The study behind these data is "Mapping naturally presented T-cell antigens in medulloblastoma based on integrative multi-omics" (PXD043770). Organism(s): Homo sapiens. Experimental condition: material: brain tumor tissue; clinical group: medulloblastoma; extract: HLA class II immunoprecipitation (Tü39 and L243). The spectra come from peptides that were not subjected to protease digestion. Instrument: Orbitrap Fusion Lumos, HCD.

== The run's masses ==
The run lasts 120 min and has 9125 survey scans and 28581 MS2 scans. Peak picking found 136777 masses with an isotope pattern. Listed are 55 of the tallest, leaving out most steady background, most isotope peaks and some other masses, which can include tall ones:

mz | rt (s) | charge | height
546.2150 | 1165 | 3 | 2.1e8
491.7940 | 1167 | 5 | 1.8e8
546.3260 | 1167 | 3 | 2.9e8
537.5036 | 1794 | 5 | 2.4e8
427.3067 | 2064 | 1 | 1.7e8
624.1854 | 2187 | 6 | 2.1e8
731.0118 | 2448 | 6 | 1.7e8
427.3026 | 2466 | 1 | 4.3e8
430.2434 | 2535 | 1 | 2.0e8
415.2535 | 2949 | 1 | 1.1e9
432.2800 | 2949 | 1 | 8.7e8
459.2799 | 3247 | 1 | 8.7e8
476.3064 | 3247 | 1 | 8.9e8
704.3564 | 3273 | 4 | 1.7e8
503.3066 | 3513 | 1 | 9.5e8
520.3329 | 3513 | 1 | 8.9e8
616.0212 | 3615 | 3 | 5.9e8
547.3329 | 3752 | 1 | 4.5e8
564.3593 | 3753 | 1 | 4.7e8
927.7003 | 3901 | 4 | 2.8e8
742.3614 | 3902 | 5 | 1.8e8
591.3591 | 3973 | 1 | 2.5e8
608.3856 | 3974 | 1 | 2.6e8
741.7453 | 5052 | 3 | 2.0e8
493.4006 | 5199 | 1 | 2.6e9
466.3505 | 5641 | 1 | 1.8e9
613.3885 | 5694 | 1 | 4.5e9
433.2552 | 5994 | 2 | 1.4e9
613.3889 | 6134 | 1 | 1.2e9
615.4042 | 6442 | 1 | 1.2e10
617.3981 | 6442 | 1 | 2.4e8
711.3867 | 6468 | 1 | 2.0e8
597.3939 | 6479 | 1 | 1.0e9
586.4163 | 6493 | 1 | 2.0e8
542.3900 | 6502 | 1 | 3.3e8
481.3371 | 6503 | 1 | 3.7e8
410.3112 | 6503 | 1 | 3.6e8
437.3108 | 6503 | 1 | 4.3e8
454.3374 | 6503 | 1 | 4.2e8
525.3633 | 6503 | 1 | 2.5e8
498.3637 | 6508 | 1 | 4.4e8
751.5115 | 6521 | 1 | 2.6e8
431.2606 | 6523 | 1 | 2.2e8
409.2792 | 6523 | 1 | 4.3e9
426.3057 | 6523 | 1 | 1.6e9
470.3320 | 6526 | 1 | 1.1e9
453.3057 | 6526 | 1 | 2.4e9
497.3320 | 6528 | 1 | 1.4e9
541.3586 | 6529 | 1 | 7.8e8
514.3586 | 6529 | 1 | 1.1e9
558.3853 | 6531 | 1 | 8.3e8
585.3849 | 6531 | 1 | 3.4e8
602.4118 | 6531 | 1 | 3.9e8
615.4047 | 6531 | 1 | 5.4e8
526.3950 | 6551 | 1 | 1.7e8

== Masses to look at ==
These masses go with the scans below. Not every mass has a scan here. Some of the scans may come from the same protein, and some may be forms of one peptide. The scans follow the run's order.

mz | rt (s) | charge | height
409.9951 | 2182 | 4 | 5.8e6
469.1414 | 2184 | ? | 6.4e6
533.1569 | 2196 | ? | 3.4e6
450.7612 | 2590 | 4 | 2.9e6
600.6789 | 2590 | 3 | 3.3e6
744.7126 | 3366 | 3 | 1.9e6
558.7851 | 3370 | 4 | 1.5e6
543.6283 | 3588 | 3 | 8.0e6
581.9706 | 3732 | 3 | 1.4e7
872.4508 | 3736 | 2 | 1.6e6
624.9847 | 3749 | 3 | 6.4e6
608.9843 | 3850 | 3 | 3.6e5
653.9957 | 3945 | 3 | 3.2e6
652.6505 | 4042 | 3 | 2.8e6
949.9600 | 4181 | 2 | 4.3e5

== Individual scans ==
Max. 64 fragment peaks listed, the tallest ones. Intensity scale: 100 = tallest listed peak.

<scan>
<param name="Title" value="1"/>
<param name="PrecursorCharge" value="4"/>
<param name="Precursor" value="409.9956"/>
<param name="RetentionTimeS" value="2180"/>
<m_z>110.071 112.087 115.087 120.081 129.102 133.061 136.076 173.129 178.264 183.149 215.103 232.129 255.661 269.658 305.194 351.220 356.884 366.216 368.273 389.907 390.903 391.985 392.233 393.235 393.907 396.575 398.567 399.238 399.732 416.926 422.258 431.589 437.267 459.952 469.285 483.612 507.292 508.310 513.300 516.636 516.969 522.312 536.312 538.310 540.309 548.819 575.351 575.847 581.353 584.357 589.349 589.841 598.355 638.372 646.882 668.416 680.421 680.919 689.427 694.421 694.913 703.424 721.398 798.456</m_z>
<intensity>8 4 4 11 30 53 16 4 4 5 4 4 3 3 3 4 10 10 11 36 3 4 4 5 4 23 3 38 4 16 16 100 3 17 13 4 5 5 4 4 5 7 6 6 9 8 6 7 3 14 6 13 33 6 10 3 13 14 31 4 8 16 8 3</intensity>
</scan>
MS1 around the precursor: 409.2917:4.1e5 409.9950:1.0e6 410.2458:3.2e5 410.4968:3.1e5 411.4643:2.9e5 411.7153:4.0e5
Fragment ions:
431.589 b12^3
133.061 y1
399.238 b11^3
598.355 b11^2
703.424 b13^2
469.285 b13^3
589.841 b11-17^2
646.882 b12^2
366.216 b10^3
540.309 b10-17^2
548.819 b10^2
694.913 b13-17^2
638.372 b12-17^2
589.349 b11-18^2
215.103 y2-17
232.129 y2
694.421 b13-18^2
513.300 b9^2
399.732 b7^2
112.087 imm(R-17)
173.129 a2
798.456 b7
Potential peptides:
1. SIVRRADRAAVPIVN - almost certain
Protein: Collagen alpha-1(XVIII) chain (COL18A1, P39060)

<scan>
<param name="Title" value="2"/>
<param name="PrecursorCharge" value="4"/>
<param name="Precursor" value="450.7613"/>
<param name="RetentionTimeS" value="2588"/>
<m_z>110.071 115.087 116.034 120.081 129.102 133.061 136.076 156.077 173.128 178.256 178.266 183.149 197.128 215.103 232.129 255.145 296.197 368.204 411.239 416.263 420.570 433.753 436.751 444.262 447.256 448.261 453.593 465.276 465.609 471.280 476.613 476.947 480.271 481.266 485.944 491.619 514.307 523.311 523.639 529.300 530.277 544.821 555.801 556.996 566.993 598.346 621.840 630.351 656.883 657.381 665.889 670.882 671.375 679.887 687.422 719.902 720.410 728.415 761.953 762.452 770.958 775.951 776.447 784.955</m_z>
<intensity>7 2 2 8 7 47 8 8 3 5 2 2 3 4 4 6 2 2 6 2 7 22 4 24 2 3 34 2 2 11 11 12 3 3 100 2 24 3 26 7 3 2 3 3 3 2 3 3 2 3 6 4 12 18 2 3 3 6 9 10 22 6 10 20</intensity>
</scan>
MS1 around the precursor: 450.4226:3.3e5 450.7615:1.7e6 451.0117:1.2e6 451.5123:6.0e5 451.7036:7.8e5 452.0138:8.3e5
Compared with scan 1, this peptide measures about 163.06 Da heavier. The peaks in common include scan 1's y1 and y2. Moved by the same mass, divided by the ion's charge: that scan's b7^2 to 481.266 (b8^2 here), b10^2 to 630.351 (b11^2 here), b10^3 to 420.570 (b11^3 here), b11^2 to 679.887 (b12^2 here), b11^3 to 453.593 (b12^3 here).
Fragment ions:
485.944 b13^3
133.061 y1
453.593 b12^3
523.639 b14^3
784.955 b14^2
679.887 b12^2
671.375 b12-17^2
776.447 b14-17^2
136.076 imm(Y)
420.570 b11^3
775.951 b14-18^2
728.415 b13^2
232.129 y2
215.103 y2-17
670.882 b12-18^2
481.266 b8^2
621.840 b11-17^2
630.351 b11^2
197.128 internal VP
719.902 b13-17^2
116.034 y1-17
Potential peptides:
1. YSIVRRADRAAVPIVN - highly likely
Protein: Collagen alpha-1(XVIII) chain (COL18A1, P39060)

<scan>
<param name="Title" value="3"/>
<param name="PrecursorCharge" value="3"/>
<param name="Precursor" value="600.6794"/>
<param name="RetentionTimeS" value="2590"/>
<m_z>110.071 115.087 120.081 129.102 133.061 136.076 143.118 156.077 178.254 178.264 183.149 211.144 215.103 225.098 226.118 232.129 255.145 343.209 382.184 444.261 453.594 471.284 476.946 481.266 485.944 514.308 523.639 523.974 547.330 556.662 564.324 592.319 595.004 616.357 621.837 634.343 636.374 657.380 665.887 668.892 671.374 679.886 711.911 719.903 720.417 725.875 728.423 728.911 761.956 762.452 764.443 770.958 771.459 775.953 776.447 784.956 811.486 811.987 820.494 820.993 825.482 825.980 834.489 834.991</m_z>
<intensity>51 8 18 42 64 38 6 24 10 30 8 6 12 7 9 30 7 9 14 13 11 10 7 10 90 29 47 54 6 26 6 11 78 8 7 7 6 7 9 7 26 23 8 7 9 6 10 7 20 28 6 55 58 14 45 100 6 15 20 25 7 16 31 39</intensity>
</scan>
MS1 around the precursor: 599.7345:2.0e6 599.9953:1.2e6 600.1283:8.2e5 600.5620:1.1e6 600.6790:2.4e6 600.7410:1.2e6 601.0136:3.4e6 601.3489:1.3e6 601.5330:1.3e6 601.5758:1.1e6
Same neutral mass as scan 2, at another charge and at about the same time. Recurring here: that scan's b8^2, b12^2, b14^2, y1 and y2.
Fragment ions:
784.956 b14^2
595.004 prec-17^3
133.061 y1
776.447 b14-17^2
834.991 b15^2+i
136.076 imm(Y)
834.489 b15^2
232.129 y2
671.374 b12-17^2
679.886 b12^2
825.980 b15-17^2
775.953 b14-18^2
215.103 y2-17
481.266 b8^2
621.837 b11-17^2
719.903 b13-17^2
825.482 b15-18^2
Potential peptides:
1. YSIVRRADRAAVPIVN - highly likely
Protein: Collagen alpha-1(XVIII) chain (COL18A1, P39060)

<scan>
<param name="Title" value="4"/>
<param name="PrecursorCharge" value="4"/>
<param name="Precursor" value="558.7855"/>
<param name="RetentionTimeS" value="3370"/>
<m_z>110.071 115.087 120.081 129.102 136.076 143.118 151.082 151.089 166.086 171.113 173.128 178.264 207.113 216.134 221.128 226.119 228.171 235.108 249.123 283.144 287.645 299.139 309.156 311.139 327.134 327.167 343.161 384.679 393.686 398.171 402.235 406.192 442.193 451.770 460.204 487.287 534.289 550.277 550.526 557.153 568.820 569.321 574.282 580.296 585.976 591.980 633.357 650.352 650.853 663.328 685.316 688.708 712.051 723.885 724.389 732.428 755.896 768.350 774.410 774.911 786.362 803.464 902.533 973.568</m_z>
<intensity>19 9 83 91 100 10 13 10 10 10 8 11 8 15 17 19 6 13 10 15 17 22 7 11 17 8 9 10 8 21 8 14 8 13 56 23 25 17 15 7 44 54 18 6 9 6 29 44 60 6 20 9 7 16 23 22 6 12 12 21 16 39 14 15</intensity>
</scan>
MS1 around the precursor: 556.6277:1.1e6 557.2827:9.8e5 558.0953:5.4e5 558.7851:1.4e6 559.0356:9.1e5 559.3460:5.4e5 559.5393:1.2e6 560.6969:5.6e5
Fragment ions:
136.076 imm(Y)
120.081 imm(F)
650.853 y12^2+i
460.204 b4
569.321 y11^2+i
650.352 y12^2
568.820 y11^2
803.464 y8
633.357 y6
534.289 y5
487.287 y10^2
724.389 y13^2+i
732.428 y7
299.139 internal YY-28
398.171 internal YYA
774.911 y14^2+i
685.316 b6
226.119 internal PQ
327.134 internal YY
221.128 internal TF-28
723.885 y13^2
786.362 b7
216.134 b2
973.568 y10
283.144 internal FY-28
902.533 y9
406.192 y4
235.108 internal YA
451.770 y9^2
774.410 y14^2
768.350 b7-18
311.139 internal FY
384.679 b7-18^2
171.113 internal AV
143.118 internal AV-28
249.123 internal TF
343.161 b6^2
442.193 b4-18
207.113 internal YA-28
327.167 b3-18
393.686 b7^2
402.235 y8^2
228.171 internal VK
Potential peptides:
1. SKEDPQTFYYAVAVVKKDSG - almost certain
Protein: Serotransferrin (TF, P02787)

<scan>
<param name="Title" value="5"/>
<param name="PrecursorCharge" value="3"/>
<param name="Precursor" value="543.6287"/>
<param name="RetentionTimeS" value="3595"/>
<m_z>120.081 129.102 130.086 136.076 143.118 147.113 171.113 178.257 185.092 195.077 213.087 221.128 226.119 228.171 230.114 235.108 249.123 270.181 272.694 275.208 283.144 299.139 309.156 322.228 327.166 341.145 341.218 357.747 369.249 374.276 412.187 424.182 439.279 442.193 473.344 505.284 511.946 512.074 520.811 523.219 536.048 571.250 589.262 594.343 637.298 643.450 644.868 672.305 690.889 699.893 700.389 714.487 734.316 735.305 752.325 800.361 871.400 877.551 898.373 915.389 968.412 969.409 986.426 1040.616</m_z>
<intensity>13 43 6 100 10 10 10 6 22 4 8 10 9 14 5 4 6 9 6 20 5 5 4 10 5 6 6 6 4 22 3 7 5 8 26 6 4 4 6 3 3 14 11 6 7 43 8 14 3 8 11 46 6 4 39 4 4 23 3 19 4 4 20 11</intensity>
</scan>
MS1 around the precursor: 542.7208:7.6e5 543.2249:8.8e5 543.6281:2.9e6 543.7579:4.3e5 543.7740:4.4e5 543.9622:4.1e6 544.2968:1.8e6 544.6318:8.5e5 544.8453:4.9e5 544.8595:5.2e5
Fragment ions:
136.076 imm(Y)
714.487 y7
129.102 y1-18
643.450 y6
752.325 b6
473.344 y4
877.551 y8
374.276 y3
185.092 a2
275.208 y2
986.426 b8
915.389 b7
571.250 b5-18
228.171 internal VK
120.081 imm(F)
700.389 y12-17^2
1040.616 y9
589.262 b5
322.228 y6^2
147.113 y1
171.113 internal AV
143.118 internal AV-28
221.128 internal TF-28
226.119 internal PQ
270.181 internal VAV
644.868 y11^2
213.087 b2
699.893 y12-18^2
442.193 b4
424.182 b4-18
637.298 internal PQTFY
249.123 internal TF
272.694 y5^2
734.316 b6-18
505.284 y13^3
130.086 y1-17
520.811 y9^2
341.218 internal AVAV
341.145 b3
357.747 y7^2
594.343 y10^2
327.166 internal PQT
230.114 internal QT
439.279 y8^2
735.305 b6-17
969.409 b8-18+i
968.412 b8-18
195.077 b2-18
800.361 internal PQTFYY
309.156 internal PQT-18
369.249 internal VAVV
235.108 internal YA
412.187 internal TFY
Potential peptides:
1. DPQTFYYAVAVVKK - almost certain
Protein: Serotransferrin (TF, P02787)

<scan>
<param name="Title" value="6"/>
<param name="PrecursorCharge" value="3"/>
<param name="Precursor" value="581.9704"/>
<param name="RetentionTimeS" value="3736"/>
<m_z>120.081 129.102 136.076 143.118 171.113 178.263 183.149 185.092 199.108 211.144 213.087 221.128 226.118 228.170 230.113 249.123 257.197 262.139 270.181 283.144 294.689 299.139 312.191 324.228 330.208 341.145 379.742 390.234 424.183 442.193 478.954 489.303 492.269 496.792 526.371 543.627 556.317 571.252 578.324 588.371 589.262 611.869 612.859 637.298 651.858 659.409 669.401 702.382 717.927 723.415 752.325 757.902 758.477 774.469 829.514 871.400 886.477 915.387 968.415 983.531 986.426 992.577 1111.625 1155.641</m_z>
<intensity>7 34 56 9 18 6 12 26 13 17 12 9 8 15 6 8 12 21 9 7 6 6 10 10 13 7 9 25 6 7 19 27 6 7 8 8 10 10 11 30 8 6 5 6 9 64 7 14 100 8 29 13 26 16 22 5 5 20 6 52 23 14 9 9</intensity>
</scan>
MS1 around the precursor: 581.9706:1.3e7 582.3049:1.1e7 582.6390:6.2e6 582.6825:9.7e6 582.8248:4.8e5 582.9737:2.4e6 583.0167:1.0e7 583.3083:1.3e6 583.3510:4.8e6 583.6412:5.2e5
Compared with scan 5, the neutral mass is about 115.03 Da heavier. Shared peaks include that scan's b2, b3, b4, b5, b6, b7 and b8. Shifted by that mass, divided by the ion's charge: that scan's y1 to 262.139 (y2 here), y2 to 390.234 (y3 here), y3 to 489.303 (y4 here), y4 to 588.371 (y5 here), y5^2 to 330.208 (y6^2 here).
Fragment ions:
659.409 y6
136.076 imm(Y)
588.371 y5
752.325 b6
489.303 y4
758.477 y7
185.092 a2
390.234 y3
986.426 b8
829.514 y8
262.139 y2
915.387 b7
171.113 internal AV
228.170 internal VK
702.382 y12^2
992.577 y9
330.208 y6^2
757.902 y13-17^2
257.197 internal KK
213.087 b2
578.324 y10^2
571.252 b5-18
221.128 internal TF-28
143.118 internal AV-28
651.858 y11^2
379.742 y7^2
270.181 internal VAV
1155.641 y10
226.118 internal PQ
543.627 y14^3
249.123 internal TF
589.262 b5
341.145 b3
496.792 y9^2
120.081 imm(F)
442.193 b4
424.183 b4-18
294.689 y5^2
230.113 internal QT
968.415 b8-18
637.298 internal PQTFY
Potential peptides:
1. DPQTFYYAVAVVKKD - almost certain
Protein: Serotransferrin (TF, P02787)
Probably mixed in: TPLPLIKPYSGPRLPP [z=3] - b2 199.108, b3 312.191, y7 723.415, y8 886.477, y9 983.531, y10 1111.625

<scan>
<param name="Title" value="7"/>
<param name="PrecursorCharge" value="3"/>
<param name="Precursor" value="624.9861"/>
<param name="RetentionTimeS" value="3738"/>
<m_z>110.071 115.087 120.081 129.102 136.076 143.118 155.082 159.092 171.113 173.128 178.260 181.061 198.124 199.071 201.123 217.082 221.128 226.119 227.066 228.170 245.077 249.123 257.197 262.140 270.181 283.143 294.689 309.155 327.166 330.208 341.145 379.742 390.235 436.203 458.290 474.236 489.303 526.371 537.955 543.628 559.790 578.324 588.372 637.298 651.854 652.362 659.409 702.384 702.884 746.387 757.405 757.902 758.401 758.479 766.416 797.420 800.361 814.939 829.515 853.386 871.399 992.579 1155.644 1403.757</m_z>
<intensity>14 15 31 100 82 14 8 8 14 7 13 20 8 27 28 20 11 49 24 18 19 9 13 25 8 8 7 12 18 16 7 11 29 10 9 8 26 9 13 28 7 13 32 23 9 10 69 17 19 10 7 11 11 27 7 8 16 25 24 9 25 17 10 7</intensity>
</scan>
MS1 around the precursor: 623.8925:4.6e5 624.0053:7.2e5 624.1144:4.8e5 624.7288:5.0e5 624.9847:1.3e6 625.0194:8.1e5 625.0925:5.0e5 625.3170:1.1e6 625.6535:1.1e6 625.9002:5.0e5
Compared with scan 6, the neutral mass is about 129.05 Da heavier. The peaks in common include that scan's y7^2, y8, y9, y10, y10^2, y11^2, y12^2 and y14^3.
Fragment ions:
136.076 imm(Y)
659.409 y6
226.119 internal PQ
588.372 y5
120.081 imm(F)
390.235 y3
543.628 y14^3
758.479 y7
489.303 y4
262.140 y2
814.939 y14^2
227.066 b2-18
829.515 y8
637.298 internal PQTFY
217.082 a2
245.077 b2
702.884 y12^2+i
327.166 internal PQT
228.170 internal VK
702.384 y12^2
992.579 y9
800.361 internal PQTFYY
330.208 y6^2
143.118 internal AV-28
171.113 internal AV
578.324 y10^2
257.197 internal KK
309.155 internal PQT-18
758.401 y13-17^2+i
379.742 y7^2
757.902 y13-17^2
221.128 internal TF-28
652.362 y11^2+i
1155.644 y10
249.123 internal TF
651.854 y11^2
270.181 internal VAV
474.236 internal PQTF
198.124 internal PQ-28
341.145 internal DPQ
1403.757 y12
757.405 y13-18^2
766.416 y13^2
294.689 y5^2
Potential peptides:
1. EDPQTFYYAVAVVKKD - almost certain
Protein: Serotransferrin (TF, P02787)

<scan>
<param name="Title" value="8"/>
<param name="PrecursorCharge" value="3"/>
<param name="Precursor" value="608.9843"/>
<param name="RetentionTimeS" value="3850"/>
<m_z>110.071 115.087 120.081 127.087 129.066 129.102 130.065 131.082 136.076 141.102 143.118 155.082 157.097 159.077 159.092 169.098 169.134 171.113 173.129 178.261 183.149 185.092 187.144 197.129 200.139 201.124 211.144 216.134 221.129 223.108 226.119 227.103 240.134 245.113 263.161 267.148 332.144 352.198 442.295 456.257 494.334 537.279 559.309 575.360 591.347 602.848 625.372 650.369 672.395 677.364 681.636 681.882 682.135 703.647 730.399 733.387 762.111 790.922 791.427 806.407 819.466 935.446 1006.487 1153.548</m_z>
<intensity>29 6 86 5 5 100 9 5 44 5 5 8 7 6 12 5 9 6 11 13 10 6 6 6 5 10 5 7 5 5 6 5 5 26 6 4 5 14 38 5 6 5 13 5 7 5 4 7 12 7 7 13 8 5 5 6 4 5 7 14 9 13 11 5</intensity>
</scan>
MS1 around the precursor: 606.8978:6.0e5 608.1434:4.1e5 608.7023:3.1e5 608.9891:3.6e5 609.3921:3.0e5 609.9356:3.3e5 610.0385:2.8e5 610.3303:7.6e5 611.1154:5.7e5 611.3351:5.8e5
Fragment ions:
120.081 imm(F)
110.071 imm(H)
245.113 y2
352.198 b3
806.407 b7
559.309 y5
935.446 b8
672.395 y6
1006.487 b9
819.466 y7
791.427 b14^2+i
677.364 b6
197.129 b2-18
187.144 a2
332.144 y3
227.103 y2-18
790.922 b14^2
1153.548 b10
Potential peptides:
1. TIHPLDEEAFLKVSPE - almost certain
Protein: Interleukin-10 receptor subunit alpha (IL10RA, Q13651)

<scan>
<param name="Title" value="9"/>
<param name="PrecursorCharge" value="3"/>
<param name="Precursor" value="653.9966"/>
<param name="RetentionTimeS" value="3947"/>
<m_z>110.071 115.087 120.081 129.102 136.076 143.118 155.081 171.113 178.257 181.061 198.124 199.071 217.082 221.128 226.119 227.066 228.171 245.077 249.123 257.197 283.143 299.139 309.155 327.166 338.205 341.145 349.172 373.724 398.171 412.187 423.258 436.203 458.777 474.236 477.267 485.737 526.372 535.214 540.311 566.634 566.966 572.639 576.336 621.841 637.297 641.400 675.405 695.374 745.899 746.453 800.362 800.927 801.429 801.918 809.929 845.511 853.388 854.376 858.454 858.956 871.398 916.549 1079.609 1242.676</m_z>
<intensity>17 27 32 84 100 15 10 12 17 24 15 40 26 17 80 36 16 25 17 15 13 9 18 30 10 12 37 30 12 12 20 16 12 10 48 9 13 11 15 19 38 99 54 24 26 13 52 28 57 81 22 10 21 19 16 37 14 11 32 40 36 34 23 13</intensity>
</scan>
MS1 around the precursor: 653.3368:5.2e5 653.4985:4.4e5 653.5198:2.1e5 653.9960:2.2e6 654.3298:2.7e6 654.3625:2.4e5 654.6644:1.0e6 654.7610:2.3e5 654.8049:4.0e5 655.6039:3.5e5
Compared with scan 7, the neutral mass is about 87.03 Da heavier. Shared peaks include scan 7's b2. Shifted by that mass, divided by the ion's charge: that scan's y2 to 349.172 (y3 here), y3 to 477.267 (y4 here), y4 to 576.336 (y5 here), y5 to 675.405 (y6 here), y5^2 to 338.205 (y6^2 here).
Fragment ions:
136.076 imm(Y)
572.639 y15^3
226.119 internal PQ
745.899 y13^2
576.336 y5
675.405 y6
477.267 y4
858.956 y15^2+i
349.172 y3
845.511 y8
227.066 b2-18
916.549 y9
858.454 y15^2
120.081 imm(F)
373.724 y7^2
327.166 internal PQT
695.374 y12^2
637.297 internal PQTFY
217.082 a2
245.077 b2
621.841 y11^2
1079.609 y10
800.362 internal PQTFYY
423.258 y8^2
309.155 internal PQT-18
249.123 internal TF
221.128 internal TF-28
228.171 internal VK
809.929 y14^2
540.311 y10^2
257.197 internal KK
198.124 internal PQ-28
143.118 internal AV-28
1242.676 y11
341.145 internal DPQ
398.171 internal YYA
412.187 internal TFY
171.113 internal AV
458.777 y9^2
338.205 y6^2
474.236 internal PQTF
800.927 y14-18^2
Potential peptides:
1. EDPQTFYYAVAVVKKDS - almost certain
Protein: Serotransferrin (TF, P02787)

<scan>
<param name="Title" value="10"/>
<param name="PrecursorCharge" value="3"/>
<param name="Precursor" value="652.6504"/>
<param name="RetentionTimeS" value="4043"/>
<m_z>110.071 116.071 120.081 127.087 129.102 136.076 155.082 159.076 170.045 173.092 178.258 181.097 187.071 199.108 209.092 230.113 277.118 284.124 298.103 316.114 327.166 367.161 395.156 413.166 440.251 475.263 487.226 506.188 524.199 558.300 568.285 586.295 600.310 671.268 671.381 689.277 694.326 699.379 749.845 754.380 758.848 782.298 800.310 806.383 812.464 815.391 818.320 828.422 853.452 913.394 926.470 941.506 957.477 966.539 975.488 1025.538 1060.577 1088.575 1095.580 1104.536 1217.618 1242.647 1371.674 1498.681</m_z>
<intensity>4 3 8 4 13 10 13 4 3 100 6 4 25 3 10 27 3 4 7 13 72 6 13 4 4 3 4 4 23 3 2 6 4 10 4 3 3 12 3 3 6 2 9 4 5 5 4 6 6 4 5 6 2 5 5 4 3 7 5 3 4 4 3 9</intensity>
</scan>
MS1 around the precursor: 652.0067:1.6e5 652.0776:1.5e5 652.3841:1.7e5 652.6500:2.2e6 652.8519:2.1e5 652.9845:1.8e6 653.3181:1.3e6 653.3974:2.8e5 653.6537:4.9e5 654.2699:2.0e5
Fragment ions:
173.092 y2
327.166 y4
230.113 y3
187.071 internal GE
524.199 b5-18
316.114 internal GEE
395.156 b4-18
155.082 y2-18
209.092 b2-18
671.268 b6-18
1498.681 b13-18
800.310 b7-18
120.081 imm(F)
298.103 internal GEE-18
758.848 b13^2
926.470 y9
815.391 b14^2
487.226 internal DRSQ
159.076 internal GE-28
413.166 b4
818.320 b7
440.251 y5
913.394 b8-18
806.383 b14-18^2
284.124 b3
1025.538 y10
689.277 b6
199.108 a2
277.118 internal EF
749.845 b13-18^2
Potential peptides:
1. EPGEEFEIVDRSQLPGPG - almost certain
Protein: RUN and FYVE domain-containing protein 1 (RUFY1, Q96T51)

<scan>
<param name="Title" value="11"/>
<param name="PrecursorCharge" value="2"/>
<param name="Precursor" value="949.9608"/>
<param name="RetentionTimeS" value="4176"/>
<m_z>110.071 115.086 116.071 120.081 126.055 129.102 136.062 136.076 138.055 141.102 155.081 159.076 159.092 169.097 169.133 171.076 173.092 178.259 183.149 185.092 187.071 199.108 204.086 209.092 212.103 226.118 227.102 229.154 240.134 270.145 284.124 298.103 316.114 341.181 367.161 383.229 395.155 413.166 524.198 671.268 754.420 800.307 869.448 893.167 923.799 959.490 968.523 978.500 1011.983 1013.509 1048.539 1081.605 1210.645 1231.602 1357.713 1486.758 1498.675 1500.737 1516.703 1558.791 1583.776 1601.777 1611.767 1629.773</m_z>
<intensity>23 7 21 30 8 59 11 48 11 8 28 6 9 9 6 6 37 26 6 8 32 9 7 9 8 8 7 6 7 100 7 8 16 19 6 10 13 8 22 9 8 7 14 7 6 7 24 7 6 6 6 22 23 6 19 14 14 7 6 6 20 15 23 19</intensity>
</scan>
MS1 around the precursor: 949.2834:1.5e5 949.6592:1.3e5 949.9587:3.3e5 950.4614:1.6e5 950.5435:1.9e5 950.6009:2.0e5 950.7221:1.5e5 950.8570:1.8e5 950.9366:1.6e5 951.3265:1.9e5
Relative to scan 10, the neutral mass is about 57.02 Da lighter. The peaks in common include that scan's b3 and b4. Moved by the same mass: that scan's y2 to 116.071 (y1 here), y3 to 173.092 (y2 here), y4 to 270.145 (y3 here), y5 to 383.229 (y4 here), y9 to 869.448 (y8 here).
Fragment ions:
270.145 y3
173.092 y2
187.071 internal GE
120.081 imm(F)
155.081 y2-18
968.523 y9
1210.645 y11
1611.767 b14-18
524.198 b5-18
1081.605 y10
116.071 y1
1357.713 y12
1629.773 b14
316.114 internal GEE
1601.777 a14
1498.675 b13-18
869.448 y8
1486.758 y13
395.155 b4-18
383.229 y4
199.108 a2
209.092 b2-18
671.268 b6-18
298.103 internal GEE-18
754.420 y7
413.166 b4
284.124 b3
800.307 b7-18
227.102 b2
159.076 internal GE-28
1516.703 b13
Potential peptides:
1. EPGEEFEIVDRSQLPGP - almost certain
Protein: RUN and FYVE domain-containing protein 1 (RUFY1, Q96T51)

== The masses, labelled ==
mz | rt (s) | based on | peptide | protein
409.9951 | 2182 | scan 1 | SIVRRADRAAVPIVN | COL18A1
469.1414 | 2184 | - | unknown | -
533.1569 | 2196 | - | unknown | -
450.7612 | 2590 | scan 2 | YSIVRRADRAAVPIVN | COL18A1
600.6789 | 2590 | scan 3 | YSIVRRADRAAVPIVN | COL18A1
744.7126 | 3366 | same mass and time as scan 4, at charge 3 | SKEDPQTFYYAVAVVKKDSG | TF
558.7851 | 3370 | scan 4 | SKEDPQTFYYAVAVVKKDSG | TF
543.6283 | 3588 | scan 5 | DPQTFYYAVAVVKK | TF
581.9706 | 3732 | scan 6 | DPQTFYYAVAVVKKD | TF
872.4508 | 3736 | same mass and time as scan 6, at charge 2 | DPQTFYYAVAVVKKD | TF
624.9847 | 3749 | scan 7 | EDPQTFYYAVAVVKKD | TF
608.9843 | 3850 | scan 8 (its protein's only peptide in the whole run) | TIHPLDEEAFLKVSPE | IL10RA (rests on one peptide)
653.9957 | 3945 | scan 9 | EDPQTFYYAVAVVKKDS | TF
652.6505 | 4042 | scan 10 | EPGEEFEIVDRSQLPGPG | RUFY1
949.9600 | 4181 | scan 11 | EPGEEFEIVDRSQLPGP | RUFY1

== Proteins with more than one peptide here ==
- Scans 1, 2 and 3: 2 peptides of Collagen alpha-1(XVIII) chain (COL18A1, P39060). These scans cover residues 1629-1644 of its 1754 residues.
- Scans 4, 5, 6, 7 and 9: 5 peptides of Serotransferrin (TF, P02787). These scans cover residues 106-125 of its 698 residues.
- Scans 10 and 11: 2 peptides of RUN and FYVE domain-containing protein 1 (RUFY1, Q96T51). These scans cover residues 31-48 of its 708 residues.